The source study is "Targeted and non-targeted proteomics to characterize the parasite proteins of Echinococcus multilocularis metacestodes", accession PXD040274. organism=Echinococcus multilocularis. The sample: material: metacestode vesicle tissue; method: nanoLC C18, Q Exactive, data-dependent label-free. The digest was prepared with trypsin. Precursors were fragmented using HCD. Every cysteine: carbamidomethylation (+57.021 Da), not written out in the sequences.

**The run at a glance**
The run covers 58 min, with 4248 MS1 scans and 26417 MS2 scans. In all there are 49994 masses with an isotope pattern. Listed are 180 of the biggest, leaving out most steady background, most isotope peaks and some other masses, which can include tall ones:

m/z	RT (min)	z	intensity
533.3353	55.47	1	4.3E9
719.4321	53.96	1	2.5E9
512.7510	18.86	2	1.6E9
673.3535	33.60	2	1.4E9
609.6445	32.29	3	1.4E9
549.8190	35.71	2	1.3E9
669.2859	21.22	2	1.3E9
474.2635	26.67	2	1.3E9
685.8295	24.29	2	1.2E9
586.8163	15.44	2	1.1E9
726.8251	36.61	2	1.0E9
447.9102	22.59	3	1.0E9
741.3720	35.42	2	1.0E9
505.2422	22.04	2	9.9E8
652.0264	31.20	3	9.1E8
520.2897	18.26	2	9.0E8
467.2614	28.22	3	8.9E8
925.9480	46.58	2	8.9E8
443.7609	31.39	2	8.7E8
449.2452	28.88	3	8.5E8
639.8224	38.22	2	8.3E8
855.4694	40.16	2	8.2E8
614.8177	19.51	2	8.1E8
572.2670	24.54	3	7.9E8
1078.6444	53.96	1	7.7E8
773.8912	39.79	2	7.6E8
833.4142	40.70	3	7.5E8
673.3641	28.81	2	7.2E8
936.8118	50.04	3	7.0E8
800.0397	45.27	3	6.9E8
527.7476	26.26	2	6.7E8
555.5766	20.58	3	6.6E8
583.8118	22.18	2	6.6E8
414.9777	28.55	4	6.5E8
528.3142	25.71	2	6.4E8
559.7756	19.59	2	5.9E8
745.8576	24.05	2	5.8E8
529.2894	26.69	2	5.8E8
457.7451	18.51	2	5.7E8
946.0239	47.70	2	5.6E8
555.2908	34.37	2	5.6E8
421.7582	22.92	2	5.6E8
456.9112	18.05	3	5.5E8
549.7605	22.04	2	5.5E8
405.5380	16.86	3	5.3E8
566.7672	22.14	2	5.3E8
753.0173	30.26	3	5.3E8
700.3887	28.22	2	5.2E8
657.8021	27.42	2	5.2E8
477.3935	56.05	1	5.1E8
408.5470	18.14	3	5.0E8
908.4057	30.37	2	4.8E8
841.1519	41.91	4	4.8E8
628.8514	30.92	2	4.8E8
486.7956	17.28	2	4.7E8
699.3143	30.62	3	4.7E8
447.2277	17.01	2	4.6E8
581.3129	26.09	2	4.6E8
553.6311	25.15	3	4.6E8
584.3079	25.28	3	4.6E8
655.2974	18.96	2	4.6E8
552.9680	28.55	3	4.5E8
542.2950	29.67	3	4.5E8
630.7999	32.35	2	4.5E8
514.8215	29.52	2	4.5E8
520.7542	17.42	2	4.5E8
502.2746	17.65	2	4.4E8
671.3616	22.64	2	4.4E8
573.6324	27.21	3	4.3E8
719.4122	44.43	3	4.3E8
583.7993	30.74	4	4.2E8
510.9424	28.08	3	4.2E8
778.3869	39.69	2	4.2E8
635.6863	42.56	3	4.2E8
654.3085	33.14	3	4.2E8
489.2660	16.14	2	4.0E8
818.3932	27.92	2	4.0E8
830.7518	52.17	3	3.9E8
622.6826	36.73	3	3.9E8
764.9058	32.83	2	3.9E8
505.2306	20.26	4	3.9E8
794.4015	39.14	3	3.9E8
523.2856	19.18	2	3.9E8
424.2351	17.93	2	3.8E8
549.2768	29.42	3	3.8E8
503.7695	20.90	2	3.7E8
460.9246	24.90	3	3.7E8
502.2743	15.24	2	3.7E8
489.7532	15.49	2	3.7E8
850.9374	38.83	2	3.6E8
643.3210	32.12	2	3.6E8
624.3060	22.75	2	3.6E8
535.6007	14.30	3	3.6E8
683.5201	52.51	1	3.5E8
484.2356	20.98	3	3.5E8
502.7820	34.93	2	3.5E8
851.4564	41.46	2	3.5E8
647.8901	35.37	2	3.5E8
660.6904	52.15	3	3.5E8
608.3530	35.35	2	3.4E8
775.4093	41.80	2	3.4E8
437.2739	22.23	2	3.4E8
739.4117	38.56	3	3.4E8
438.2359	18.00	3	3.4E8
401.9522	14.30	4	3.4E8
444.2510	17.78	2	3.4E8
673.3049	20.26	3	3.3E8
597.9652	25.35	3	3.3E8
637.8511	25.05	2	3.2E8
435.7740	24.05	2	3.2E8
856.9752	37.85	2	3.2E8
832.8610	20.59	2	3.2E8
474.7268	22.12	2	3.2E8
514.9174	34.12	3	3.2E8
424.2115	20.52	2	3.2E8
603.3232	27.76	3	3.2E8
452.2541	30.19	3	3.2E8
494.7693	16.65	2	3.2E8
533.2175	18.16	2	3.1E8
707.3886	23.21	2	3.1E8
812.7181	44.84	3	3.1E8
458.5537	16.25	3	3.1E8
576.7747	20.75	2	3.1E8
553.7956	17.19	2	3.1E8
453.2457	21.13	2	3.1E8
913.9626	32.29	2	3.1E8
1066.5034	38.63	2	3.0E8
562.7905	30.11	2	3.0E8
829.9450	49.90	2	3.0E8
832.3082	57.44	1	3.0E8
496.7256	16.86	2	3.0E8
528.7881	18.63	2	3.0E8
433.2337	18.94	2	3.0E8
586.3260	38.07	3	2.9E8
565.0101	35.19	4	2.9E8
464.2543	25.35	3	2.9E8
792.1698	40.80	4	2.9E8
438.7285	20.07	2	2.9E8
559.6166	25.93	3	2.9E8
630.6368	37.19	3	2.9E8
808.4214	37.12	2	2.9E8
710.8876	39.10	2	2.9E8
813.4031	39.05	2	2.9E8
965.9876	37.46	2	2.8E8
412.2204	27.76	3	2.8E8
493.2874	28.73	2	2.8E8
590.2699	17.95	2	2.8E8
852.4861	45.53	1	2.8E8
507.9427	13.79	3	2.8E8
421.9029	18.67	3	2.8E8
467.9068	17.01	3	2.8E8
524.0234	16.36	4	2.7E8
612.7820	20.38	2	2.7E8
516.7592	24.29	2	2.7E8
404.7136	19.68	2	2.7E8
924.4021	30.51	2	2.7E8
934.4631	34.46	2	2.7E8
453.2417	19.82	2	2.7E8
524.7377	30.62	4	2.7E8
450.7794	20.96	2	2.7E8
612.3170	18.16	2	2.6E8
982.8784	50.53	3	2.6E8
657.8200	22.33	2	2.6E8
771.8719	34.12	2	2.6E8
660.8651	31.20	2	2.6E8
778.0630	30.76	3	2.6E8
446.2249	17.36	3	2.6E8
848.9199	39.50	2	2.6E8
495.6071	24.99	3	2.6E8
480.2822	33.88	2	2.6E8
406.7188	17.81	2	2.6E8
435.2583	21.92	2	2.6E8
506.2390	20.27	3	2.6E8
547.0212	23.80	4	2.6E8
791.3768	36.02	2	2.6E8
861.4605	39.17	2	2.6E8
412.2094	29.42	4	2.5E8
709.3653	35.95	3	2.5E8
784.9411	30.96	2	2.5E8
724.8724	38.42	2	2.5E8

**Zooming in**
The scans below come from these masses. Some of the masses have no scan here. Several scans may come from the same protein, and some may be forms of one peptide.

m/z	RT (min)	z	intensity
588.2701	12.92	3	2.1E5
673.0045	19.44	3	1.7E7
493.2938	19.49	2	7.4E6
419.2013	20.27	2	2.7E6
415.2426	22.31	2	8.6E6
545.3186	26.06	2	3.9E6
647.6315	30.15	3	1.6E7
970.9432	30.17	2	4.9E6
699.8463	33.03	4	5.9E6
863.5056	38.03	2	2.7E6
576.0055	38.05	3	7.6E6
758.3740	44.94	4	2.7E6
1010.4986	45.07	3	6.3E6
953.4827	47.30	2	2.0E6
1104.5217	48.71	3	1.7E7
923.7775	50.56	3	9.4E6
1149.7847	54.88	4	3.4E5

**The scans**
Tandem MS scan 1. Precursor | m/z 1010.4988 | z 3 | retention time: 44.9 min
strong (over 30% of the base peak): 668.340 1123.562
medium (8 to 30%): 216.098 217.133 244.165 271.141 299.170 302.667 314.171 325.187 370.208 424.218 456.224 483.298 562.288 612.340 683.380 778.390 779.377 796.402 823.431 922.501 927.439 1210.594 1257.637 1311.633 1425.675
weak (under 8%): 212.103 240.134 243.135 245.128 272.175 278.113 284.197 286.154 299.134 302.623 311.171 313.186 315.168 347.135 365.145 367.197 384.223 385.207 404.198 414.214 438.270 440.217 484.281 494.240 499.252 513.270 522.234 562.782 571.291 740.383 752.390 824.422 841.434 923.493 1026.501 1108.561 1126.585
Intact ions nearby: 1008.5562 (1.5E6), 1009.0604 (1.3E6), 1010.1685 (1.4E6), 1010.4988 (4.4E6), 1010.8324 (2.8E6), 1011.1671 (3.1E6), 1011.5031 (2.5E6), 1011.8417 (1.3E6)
Ranked matches:
1. VAQALEAGTVWINSYNTSPVMQPFGGYK picked at isotope +1 - likely, 75%
2. VAQALEAGTVWIN[Deamidated]SYNTSPVMQPFGGYK - long shot, 20%
From: Aldehyde dehydrogenase mitochondrial (EmuJ_000389100, A0A068Y3K4)
Interpreted peaks (top candidate):
216.098 → int(NT)
217.133 → int(PF-CO)
243.135 → int(LE)
245.128 → int(PF)
271.141 → int(AQA)
278.113 → int(YN)
286.154 → int(VW)
299.170 → b3
313.186 → int(QAL)
314.171 → int(ALE)
315.168 → int(INS)
347.135 → int(NSY-H2O)
365.145 → int(NSY)
367.197 → y3
370.208 → b4
384.223 → int(AQAL)
385.207 → int(ALEA)
414.214 → int(WIN)
424.218 → y4
456.224 → int(PVMQ)
483.298 → b5
522.234 → int(PFGGY)
562.288 → y10^2
571.291 → y5
612.340 → b6
668.340 → y6
683.380 → b7
740.383 → b8
779.377 → y7-NH3
796.402 → y7
823.431 → b9-H2O
824.422 → b9-NH3
841.434 → b9
922.501 → b10-H2O
923.493 → b10-NH3
927.439 → y8
1026.501 → y9
1108.561 → b11-H2O
1123.562 → y10
1126.585 → b11
1210.594 → y11
1311.633 → y12
1425.675 → y13

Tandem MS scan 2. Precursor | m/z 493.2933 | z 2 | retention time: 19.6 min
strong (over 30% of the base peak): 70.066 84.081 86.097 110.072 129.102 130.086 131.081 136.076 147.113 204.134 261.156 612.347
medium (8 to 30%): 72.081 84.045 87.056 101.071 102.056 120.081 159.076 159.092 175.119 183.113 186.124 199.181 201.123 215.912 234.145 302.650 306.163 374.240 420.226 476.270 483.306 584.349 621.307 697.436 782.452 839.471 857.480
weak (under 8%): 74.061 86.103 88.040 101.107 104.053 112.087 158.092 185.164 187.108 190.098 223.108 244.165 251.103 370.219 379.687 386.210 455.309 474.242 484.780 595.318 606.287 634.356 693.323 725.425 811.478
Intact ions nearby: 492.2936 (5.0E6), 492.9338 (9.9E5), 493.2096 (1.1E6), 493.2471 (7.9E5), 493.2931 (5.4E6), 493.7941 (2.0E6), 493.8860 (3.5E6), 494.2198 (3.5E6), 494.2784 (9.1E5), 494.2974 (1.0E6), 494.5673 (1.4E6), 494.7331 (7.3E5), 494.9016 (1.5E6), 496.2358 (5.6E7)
Ranked matches:
1. RVNLELGGK - near certain, 99%
From: Aldehyde dehydrogenase mitochondrial (EmuJ_000389100, A0A068Y3K4)
Interpreted peaks:
72.081 → V immonium
84.045 → E-H2O immonium
84.081 → K-NH3 immonium
86.097 → L/I immonium
87.056 → N immonium
101.107 → K immonium
102.056 → E immonium
112.087 → R-NH3 immonium
129.102 → y1-H2O
130.086 → y1-NH3
147.113 → y1
186.124 → y2-H2O
187.108 → y2-NH3
204.134 → y2
261.156 → y3
370.219 → b3
374.240 → y4
455.309 → a4
483.306 → b4
484.780 → precursor-NH3^2
584.349 → a5
595.318 → b5-NH3
612.347 → b5
697.436 → a6
725.425 → b6
782.452 → b7
811.478 → a8
839.471 → b8

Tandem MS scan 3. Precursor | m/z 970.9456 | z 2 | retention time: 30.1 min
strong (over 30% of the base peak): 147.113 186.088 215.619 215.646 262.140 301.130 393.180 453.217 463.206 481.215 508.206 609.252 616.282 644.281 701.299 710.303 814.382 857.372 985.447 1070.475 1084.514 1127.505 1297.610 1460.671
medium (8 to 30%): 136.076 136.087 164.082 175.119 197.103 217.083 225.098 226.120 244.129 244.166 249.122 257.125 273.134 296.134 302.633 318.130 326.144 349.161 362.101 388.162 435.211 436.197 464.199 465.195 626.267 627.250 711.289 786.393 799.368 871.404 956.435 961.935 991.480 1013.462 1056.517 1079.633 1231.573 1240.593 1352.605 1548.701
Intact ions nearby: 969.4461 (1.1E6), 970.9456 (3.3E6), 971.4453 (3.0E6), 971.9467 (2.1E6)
Ranked matches:
1. ANASHYGLGGGVFTTDMDK - near certain, 99%
From: Aldehyde dehydrogenase mitochondrial (EmuJ_000389100, A0A068Y3K4)
Interpreted peaks:
136.076 → Y immonium
147.113 → y1
186.088 → b2
197.103 → int(SH-CO)
217.083 → int(TD)
225.098 → int(SH)
244.129 → y2-H2O
249.122 → int(FT)
257.125 → b3
262.140 → y2
273.134 → int(HY-CO)
296.134 → int(ASH)
301.130 → int(HY)
318.130 → int(TTD)
326.144 → b4-H2O
362.101 → int(DMD)
388.162 → int(SHY)
393.180 → y3
453.217 → a5
463.206 → b5-H2O
465.195 → int(FTTD)
481.215 → b5
508.206 → y4
609.252 → y5
616.282 → a6
626.267 → b6-H2O
627.250 → b6-NH3
644.281 → b6
701.299 → b7
710.303 → y6
786.393 → a8
799.368 → y15^2
814.382 → b8
857.372 → y7
871.404 → b9
956.435 → y8
961.935 → precursor-H2O^2
985.447 → b11
1013.462 → y9
1056.517 → a12
1070.475 → y10
1084.514 → b12
1127.505 → y11
1231.573 → b13
1240.593 → y12
1297.610 → y13
1460.671 → y14
1548.701 → b16

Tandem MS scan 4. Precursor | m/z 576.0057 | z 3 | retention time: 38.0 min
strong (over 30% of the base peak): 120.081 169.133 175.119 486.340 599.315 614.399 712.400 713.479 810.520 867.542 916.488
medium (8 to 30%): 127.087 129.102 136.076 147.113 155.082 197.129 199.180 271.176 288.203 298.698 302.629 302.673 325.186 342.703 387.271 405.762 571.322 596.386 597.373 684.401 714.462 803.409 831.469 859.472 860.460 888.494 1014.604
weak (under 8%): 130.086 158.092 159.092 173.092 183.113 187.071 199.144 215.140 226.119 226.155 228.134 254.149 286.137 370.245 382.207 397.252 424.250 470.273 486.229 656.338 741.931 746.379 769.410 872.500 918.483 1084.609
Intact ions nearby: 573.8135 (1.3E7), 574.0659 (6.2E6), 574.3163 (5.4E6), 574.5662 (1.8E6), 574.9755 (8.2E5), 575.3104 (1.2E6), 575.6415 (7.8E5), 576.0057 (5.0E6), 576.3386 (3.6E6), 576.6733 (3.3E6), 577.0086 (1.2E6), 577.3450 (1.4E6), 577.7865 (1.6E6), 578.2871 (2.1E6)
Ranked matches:
1. IAREEIFGPVQVVLR - near certain, 99%
From: Aldehyde dehydrogenase mitochondrial (EmuJ_000389100, A0A068Y3K4)
Interpreted peaks:
120.081 → F immonium
127.087 → int(GP-CO)
155.082 → int(GP)
158.092 → y1-NH3
169.133 → int(PV-CO)
175.119 → y1
197.129 → int(PV)
199.144 → int(VV)
228.134 → int(VQ)
254.149 → int(GPV)
271.176 → y2-NH3
288.203 → y2
325.186 → int(PVQ)
370.245 → y3-NH3
382.207 → int(GPVQ)
387.271 → y3
397.252 → y7-NH3^2
405.762 → y7^2
470.273 → b4
486.229 → int(AREE)
486.340 → y4
571.322 → a5
597.373 → y5-NH3
599.315 → b5
614.399 → y5
684.401 → a6
712.400 → b6
810.520 → y7
831.469 → a7
859.472 → b7
867.542 → y8
888.494 → a8
916.488 → b8
1014.604 → y9

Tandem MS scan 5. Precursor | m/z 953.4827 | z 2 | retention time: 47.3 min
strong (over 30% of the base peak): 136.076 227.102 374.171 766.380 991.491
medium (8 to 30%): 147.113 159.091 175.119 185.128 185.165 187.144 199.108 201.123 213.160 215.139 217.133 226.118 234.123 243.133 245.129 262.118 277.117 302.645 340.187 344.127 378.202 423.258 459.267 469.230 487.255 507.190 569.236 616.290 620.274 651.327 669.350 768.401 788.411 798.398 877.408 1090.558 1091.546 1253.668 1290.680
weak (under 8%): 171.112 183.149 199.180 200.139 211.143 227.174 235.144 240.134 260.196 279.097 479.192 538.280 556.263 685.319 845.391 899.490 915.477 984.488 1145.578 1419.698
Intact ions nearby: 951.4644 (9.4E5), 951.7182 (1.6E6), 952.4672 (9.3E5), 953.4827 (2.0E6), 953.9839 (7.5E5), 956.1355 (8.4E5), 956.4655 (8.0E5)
Ranked matches:
1. FPELESLVPQPMDYLK - near certain, 99%
From: U4/U6 small nuclear ribonucleoprotein Prp31 (EmuJ_001076000, A0A068YIE0)
Interpreted peaks:
136.076 → Y immonium
147.113 → y1
185.165 → int(LV-CO)
199.108 → int(PE-CO)
201.123 → int(SL)
213.160 → int(LV)
215.139 → int(EL-CO)
217.133 → a2
226.118 → int(PQ)
227.102 → int(PE)
243.133 → int(EL)
245.129 → b2
260.196 → y2
279.097 → int(DY)
340.187 → int(PEL)
344.127 → int(PMD)
374.171 → b3
423.258 → y3
469.230 → int(PELE)
487.255 → b4
507.190 → int(PMDY)
538.280 → y4
556.263 → int(PELES)
569.236 → int(PQPMD)
616.290 → b5
620.274 → int(PMDYL)
685.319 → b6-H2O
766.380 → y6
798.398 → b7-H2O
877.408 → y7-NH3
915.477 → b8
991.491 → y8
1090.558 → y9
1290.680 → y11
1419.698 → y12

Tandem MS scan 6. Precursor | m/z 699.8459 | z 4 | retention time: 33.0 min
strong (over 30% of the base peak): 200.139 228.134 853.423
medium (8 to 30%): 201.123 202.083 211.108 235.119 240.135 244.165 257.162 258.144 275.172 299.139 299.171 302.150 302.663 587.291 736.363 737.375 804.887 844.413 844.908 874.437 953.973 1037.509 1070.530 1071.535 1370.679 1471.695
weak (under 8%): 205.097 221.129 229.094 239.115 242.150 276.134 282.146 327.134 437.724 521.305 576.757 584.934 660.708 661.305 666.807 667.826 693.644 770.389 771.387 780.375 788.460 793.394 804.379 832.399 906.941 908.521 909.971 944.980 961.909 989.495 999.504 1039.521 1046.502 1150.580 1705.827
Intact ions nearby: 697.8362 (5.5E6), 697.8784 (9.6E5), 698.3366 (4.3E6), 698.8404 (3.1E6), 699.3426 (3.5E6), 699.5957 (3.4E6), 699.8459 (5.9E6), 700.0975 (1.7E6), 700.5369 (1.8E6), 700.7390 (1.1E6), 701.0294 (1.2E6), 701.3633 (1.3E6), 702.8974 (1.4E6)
Ranked matches:
1. NLAGFSNNASLPHTGYIYHSEFVQK picked at isotope +2 - very likely, 90%
2. NLAGFSNN[Deamidated]ASLPHTGYIYHSEFVQK picked at isotope +1 - long shot, 10%
From: U4/U6 small nuclear ribonucleoprotein Prp31 (EmuJ_001076000, A0A068YIE0)
Interpreted peaks (top candidate):
200.139 → a2
201.123 → int(SL)
202.083 → int(SN)
205.097 → int(GF)
211.108 → b2-NH3
228.134 → b2
229.094 → int(NN)
235.119 → int(PH)
239.115 → int(HT)
242.150 → int(LAG)
257.162 → y2-H2O
258.144 → y2-NH3
275.172 → y2
276.134 → int(AGF)
282.146 → b3-NH3
299.171 → b3
437.724 → y7^2
521.305 → y4
736.363 → y12^2
737.375 → y6
804.887 → y13^2
844.413 → y14-H2O^2
844.908 → y14-NH3^2
853.423 → y14^2
874.437 → y7
909.971 → y15^2
944.980 → y16-NH3^2
1037.509 → y8
1071.535 → b11-H2O
1150.580 → y9
1370.679 → y11
1471.695 → y12
1705.827 → y14

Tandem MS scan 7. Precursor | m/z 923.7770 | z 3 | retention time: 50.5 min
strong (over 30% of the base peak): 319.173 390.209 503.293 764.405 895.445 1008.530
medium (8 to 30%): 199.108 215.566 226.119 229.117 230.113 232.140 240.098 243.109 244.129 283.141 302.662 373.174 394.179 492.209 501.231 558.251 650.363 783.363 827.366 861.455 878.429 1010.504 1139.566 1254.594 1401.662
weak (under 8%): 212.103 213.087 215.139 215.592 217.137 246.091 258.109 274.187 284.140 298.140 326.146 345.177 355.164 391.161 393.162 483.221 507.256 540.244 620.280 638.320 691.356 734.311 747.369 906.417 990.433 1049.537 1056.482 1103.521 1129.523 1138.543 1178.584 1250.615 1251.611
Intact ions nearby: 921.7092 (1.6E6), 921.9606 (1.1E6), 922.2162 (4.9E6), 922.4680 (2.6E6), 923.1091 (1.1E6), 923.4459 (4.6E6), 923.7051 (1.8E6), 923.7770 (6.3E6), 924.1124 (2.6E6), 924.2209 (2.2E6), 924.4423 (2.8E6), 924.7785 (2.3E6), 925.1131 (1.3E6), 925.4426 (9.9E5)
Ranked matches:
1. SGVEQGPQINQTQFDMIMNFIASGR picked at isotope +1 - near certain, 99%
From: Aldehyde dehydrogenase mitochondrial (EmuJ_000389100, A0A068Y3K4)
Interpreted peaks:
212.103 → int(QT-H2O)
226.119 → b3-H2O
229.117 → int(VE)
230.113 → int(QT)
232.140 → y2
240.098 → int(EQ-H2O)
243.109 → int(NQ)
244.129 → b3
246.091 → int(MN)
258.109 → int(EQ)
283.141 → int(QGP)
319.173 → y3
345.177 → a4
355.164 → b4-H2O
373.174 → b4
390.209 → y4
391.161 → int(QFD)
393.162 → int(MNF)
483.221 → b5-H2O
492.209 → int(TQFD)
501.231 → b5
503.293 → y5
540.244 → b6-H2O
558.251 → b6
650.363 → y6
764.405 → y7
783.363 → b8
878.429 → b9-H2O
895.445 → y8
1008.530 → y9
1138.543 → b11
1139.566 → y10
1254.594 → y11
1401.662 → y12

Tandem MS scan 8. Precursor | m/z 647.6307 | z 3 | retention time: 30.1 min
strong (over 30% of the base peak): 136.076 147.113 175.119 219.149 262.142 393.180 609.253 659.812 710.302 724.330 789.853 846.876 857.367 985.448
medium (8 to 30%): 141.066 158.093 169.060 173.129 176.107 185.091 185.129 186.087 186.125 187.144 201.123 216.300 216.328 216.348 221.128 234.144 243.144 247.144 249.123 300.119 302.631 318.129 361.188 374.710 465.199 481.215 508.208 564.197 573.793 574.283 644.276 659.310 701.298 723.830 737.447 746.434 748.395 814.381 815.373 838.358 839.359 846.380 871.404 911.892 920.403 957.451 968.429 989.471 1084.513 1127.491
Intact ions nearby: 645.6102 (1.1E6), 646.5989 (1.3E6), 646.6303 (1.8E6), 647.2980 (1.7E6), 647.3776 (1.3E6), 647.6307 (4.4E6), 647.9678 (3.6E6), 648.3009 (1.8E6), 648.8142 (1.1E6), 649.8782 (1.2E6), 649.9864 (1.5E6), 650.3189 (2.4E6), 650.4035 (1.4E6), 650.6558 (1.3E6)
Same neutral mass as scan 3, at another charge and at about the same time. Recurring here: scan 3's y1, y2, y3, y4, y5, y6, y7 and y11.
Ranked matches:
1. ANASHYGLGGGVFTTDMDK - near certain, 99%
From: Aldehyde dehydrogenase mitochondrial (EmuJ_000389100, A0A068Y3K4)
Interpreted peaks:
136.076 → Y immonium
147.113 → y1
158.093 → a2
169.060 → b2-NH3
186.087 → b2
219.149 → int(VF-CO)
221.128 → int(FT-CO)
247.144 → int(VF)
249.123 → int(FT)
262.142 → y2
300.119 → int(TTD-H2O)
318.129 → int(TTD)
361.188 → int(GGVF)
393.180 → y3
465.199 → int(FTTD)
481.215 → b5
508.208 → y4
609.253 → y5
644.276 → b6
701.298 → b7
710.302 → y6
814.381 → b8
839.359 → y7-H2O
857.367 → y7
871.404 → b9
957.451 → a11
968.429 → b11-NH3
985.448 → b11
1084.513 → b12
1127.491 → y11

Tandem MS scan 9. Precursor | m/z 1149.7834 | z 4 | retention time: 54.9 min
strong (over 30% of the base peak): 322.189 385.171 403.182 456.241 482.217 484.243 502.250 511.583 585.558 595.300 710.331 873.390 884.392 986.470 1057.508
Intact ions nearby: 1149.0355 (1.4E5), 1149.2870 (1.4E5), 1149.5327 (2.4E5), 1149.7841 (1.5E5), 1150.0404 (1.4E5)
Ranked matches: not identified

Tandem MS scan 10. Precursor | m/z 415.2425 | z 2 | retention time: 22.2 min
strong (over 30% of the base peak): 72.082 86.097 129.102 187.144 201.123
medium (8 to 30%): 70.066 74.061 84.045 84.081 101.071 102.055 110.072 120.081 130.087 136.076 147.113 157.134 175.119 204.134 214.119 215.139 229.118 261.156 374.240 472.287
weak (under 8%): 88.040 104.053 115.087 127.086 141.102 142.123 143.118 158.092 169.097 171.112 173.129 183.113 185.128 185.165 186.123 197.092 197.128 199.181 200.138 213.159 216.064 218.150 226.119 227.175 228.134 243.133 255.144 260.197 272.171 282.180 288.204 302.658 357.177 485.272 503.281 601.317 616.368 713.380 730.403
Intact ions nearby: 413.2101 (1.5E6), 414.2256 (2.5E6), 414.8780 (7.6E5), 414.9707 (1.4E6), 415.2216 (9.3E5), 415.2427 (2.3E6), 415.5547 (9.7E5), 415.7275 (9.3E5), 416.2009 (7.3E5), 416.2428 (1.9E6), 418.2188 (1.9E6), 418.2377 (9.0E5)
Relative to scan 2, the neutral mass is about 156.10 Da lighter. The peaks in common include scan 2's y1, y2, y3 and y4. Moved by the same mass: scan 2's b3 to 214.119 (b2 here).
Ranked matches:
1. VNLELGGK - near certain, 99%
From: Aldehyde dehydrogenase mitochondrial (EmuJ_000389100, A0A068Y3K4)
Interpreted peaks:
72.082 → V immonium
84.045 → E-H2O immonium
84.081 → K-NH3 immonium
86.097 → L/I immonium
102.055 → E immonium
129.102 → y1-H2O
130.087 → y1-NH3
143.118 → int(LG-CO)
147.113 → y1
171.112 → int(LG)
186.123 → a2
197.092 → b2-NH3
200.138 → int(NL-CO)
204.134 → y2
214.119 → b2
215.139 → int(LE-CO)
228.134 → int(NL)
243.133 → int(LE)
261.156 → y3
357.177 → int(NLE)
374.240 → y4
485.272 → y5-H2O
503.281 → y5
616.368 → y6
713.380 → y7-NH3
730.403 → y7

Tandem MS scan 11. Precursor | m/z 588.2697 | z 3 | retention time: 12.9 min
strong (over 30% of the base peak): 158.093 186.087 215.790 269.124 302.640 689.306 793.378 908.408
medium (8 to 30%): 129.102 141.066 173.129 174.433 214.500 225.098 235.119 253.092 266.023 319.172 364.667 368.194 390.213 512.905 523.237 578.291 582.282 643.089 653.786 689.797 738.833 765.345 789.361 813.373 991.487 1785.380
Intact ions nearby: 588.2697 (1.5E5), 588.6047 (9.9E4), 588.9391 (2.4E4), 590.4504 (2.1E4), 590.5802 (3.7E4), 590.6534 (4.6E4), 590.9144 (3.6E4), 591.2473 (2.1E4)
Ranked matches:
1. NATVASSSHDSGASTASGR - near certain, 99%
From: Uncharacterized protein (EmuJ_000916700, A0A068YH41)
Interpreted peaks:
158.093 → a2
186.087 → b2
225.098 → int(SH)
253.092 → int(HD)
269.124 → b3-H2O
319.172 → y3
368.194 → b4-H2O
390.213 → y4
523.237 → y11^2
578.291 → y6
653.786 → y14^2
689.306 → y15^2
738.833 → y16^2
789.361 → y17^2
793.378 → y9
908.408 → y10

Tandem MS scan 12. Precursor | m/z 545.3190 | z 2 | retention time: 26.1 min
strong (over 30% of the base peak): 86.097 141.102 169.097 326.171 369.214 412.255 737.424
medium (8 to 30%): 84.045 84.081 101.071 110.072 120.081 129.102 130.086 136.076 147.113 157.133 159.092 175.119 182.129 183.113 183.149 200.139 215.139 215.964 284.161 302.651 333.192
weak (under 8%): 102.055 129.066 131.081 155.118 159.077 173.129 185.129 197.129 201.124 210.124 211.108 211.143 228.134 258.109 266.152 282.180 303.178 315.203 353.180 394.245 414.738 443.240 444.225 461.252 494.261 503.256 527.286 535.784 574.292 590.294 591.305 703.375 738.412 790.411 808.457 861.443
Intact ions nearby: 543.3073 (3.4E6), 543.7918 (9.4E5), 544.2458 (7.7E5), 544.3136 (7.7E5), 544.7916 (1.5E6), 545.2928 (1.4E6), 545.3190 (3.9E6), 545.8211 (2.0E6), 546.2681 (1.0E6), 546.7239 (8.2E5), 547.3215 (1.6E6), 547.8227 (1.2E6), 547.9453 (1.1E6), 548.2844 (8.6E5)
Ranked matches:
1. ALPAPIDPPAK - near certain, 99%
From: U4/U6 small nuclear ribonucleoprotein Prp31 (EmuJ_001076000, A0A068YIE0)
Interpreted peaks:
84.081 → K-NH3 immonium
86.097 → L/I immonium
129.102 → y1-H2O
130.086 → y1-NH3
147.113 → y1
157.133 → a2
185.129 → b2
200.139 → y2-H2O
201.124 → y2-NH3
266.152 → int(PAP)
282.180 → b3
315.203 → y3
326.171 → int(PID)
369.214 → y7^2
394.245 → y4-H2O
412.255 → y4
494.261 → int(PAPID)
527.286 → y5
737.424 → y7
808.457 → y8
Likely also present: QVASLEQWK (2+), giving b2 228.134, y2 333.192, y3 461.252, y4 590.294, y5 703.375, y6 790.411, y7 861.443

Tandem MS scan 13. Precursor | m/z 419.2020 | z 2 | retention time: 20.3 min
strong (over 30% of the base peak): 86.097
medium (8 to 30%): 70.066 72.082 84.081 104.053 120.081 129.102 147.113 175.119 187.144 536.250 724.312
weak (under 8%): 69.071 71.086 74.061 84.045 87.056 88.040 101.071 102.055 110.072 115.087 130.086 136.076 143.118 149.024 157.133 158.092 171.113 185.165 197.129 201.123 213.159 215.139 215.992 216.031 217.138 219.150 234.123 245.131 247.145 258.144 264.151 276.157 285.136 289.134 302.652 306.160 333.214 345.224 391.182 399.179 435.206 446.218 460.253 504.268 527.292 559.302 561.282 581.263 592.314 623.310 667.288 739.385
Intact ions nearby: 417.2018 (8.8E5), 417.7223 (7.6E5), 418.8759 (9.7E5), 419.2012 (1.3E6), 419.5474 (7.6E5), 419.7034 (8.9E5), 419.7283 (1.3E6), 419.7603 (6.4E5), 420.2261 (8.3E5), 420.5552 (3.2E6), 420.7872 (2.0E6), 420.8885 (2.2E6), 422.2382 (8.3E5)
Ranked matches:
1. LGMTEMR - near certain, 99%
From: U4/U6 small nuclear ribonucleoprotein Prp31 (EmuJ_001076000, A0A068YIE0)
Interpreted peaks:
74.061 → T immonium
84.045 → E-H2O immonium
86.097 → L/I immonium
102.055 → E immonium
104.053 → M immonium
143.118 → a2
158.092 → y1-NH3
171.113 → b2
175.119 → y1
289.134 → y2-NH3
306.160 → y2
435.206 → y3
536.250 → y4
667.288 → y5
724.312 → y6

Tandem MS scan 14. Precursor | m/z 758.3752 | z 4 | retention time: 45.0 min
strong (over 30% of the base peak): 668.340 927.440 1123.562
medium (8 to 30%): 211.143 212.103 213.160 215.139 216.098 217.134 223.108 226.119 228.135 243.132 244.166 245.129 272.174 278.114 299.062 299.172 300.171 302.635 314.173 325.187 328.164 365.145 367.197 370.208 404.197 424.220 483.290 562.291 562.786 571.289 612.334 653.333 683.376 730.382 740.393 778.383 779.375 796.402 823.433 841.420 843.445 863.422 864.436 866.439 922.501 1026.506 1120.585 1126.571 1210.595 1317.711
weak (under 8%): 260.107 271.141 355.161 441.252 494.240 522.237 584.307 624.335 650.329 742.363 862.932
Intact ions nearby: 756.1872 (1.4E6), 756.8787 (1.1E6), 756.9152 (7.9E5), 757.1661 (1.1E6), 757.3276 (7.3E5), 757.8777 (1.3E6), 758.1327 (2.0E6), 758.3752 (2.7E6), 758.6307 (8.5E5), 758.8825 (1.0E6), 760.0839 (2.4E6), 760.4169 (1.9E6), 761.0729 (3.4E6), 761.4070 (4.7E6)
Ranked matches:
1. VAQALEAGTVWIN[Deamidated]SYNTSPVMQPFGGYK picked at isotope +1 - toss-up, 40%
2. VAQALEAGTVWINSYN[Deamidated]TSPVMQPFGGYK picked at isotope +1 - long shot, 35%
3. VAQALEAGTVWINSYNTSPVMQPFGGYK picked at isotope +2 - long shot, 10%
From: Aldehyde dehydrogenase mitochondrial (EmuJ_000389100, A0A068Y3K4)
Interpreted peaks (top candidate):
215.139 → int(LE-CO)
216.098 → int(NT)
217.134 → int(PF-CO)
226.119 → int(QP)
243.132 → int(LE)
245.129 → int(PF)
260.107 → int(MQ)
271.141 → int(AQA)
272.174 → int(WI-CO)
278.114 → int(YN)
299.172 → b3
300.171 → int(WI)
314.173 → int(ALE)
365.145 → int(SYN)
367.197 → y3
370.208 → b4
424.220 → y4
483.290 → b5
522.237 → int(PFGGY)
562.291 → y10^2
571.289 → y5
612.334 → b6
668.340 → y6
683.376 → b7
740.393 → b8
779.375 → y7-NH3
796.402 → y7
823.433 → b9-H2O
922.501 → b10-H2O
927.440 → y8
1026.506 → y9
1123.562 → y10
1210.595 → y11

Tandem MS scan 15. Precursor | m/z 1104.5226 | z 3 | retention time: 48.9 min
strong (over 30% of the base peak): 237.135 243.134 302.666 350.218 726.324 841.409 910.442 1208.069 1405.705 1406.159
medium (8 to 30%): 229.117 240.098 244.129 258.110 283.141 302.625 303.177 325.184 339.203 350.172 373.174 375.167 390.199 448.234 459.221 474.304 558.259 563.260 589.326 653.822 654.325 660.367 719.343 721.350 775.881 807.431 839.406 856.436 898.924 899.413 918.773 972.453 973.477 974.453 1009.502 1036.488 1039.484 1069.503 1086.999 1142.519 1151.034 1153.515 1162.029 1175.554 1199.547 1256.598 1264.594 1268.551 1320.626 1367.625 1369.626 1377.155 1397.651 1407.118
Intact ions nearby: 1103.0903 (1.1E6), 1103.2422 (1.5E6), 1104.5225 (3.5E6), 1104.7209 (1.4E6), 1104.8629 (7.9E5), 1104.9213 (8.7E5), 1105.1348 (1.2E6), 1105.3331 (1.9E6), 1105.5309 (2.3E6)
Ranked matches:
1. SGVEQGPQINQTQFDMIMNFIASGREEGAR picked at isotope +1 - very likely, 85%
2. SGVEQGPQ[Deamidated]INQTQFDMIMNFIASGREEGAR - long shot, 10%
From: Aldehyde dehydrogenase mitochondrial (EmuJ_000389100, A0A068Y3K4)
Interpreted peaks (top candidate):
240.098 → int(EGA-H2O)
244.129 → b3
258.110 → int(EGA)
283.141 → int(QGP)
303.177 → y3
339.203 → int(PQI)
373.174 → b4
558.259 → b6
653.822 → y12^2
654.325 → y12^2+i
719.343 → y13^2
775.881 → y14^2
841.409 → y15^2
898.924 → y16^2
972.453 → y17^2
1036.488 → y18^2
1086.999 → y19^2
1142.519 → y20-NH3^2
1151.034 → y20^2
1199.547 → y21-NH3^2
1208.069 → y21^2
1264.594 → y22^2
1377.155 → y24^2

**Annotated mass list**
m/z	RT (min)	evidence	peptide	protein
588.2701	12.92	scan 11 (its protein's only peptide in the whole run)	NATVASSSHDSGASTASGR	Uncharacterized protein (A0A068YH41) (rests on one peptide)
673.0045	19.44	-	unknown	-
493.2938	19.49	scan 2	RVNLELGGK	Aldehyde dehydrogenase mitochondrial (A0A068Y3K4)
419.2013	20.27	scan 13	LGMTEMR	U4/U6 small nuclear ribonucleoprotein Prp31 (A0A068YIE0)
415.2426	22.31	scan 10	VNLELGGK	Aldehyde dehydrogenase mitochondrial (A0A068Y3K4)
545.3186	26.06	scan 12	ALPAPIDPPAK	U4/U6 small nuclear ribonucleoprotein Prp31 (A0A068YIE0)
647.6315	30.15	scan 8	ANASHYGLGGGVFTTDMDK	Aldehyde dehydrogenase mitochondrial (A0A068Y3K4)
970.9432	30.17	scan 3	ANASHYGLGGGVFTTDMDK	Aldehyde dehydrogenase mitochondrial (A0A068Y3K4)
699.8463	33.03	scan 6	NLAGFSNNASLPHTGYIYHSEFVQK picked at isotope +2	U4/U6 small nuclear ribonucleoprotein Prp31 (A0A068YIE0)
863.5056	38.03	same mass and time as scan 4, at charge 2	IAREEIFGPVQVVLR	Aldehyde dehydrogenase mitochondrial (A0A068Y3K4)
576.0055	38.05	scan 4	IAREEIFGPVQVVLR	Aldehyde dehydrogenase mitochondrial (A0A068Y3K4)
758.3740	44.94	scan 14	VAQALEAGTVWIN[Deamidated]SYNTSPVMQPFGGYK picked at isotope +1 (uncertain)	Aldehyde dehydrogenase mitochondrial (A0A068Y3K4)
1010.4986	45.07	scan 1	VAQALEAGTVWINSYNTSPVMQPFGGYK picked at isotope +1 (uncertain)	Aldehyde dehydrogenase mitochondrial (A0A068Y3K4)
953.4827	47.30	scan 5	FPELESLVPQPMDYLK	U4/U6 small nuclear ribonucleoprotein Prp31 (A0A068YIE0)
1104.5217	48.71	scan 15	SGVEQGPQINQTQFDMIMNFIASGREEGAR picked at isotope +1	Aldehyde dehydrogenase mitochondrial (A0A068Y3K4)
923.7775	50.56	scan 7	SGVEQGPQINQTQFDMIMNFIASGR picked at isotope +1	Aldehyde dehydrogenase mitochondrial (A0A068Y3K4)
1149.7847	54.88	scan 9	unknown	-

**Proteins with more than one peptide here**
- Scans 1, 2, 3, 4, 7, 8, 10, 14 and 15: 7 peptides of Aldehyde dehydrogenase mitochondrial (EmuJ_000389100, A0A068Y3K4). These scans cover residues 251-259, 324-353, 382-396, 407-425 and 429-456 of its 487 residues.
- Scans 5, 6, 12 and 13: 4 peptides of U4/U6 small nuclear ribonucleoprotein Prp31 (EmuJ_001076000, A0A068YIE0). These scans cover residues 186-201, 323-347, 407-417 and 431-437 of its 589 residues.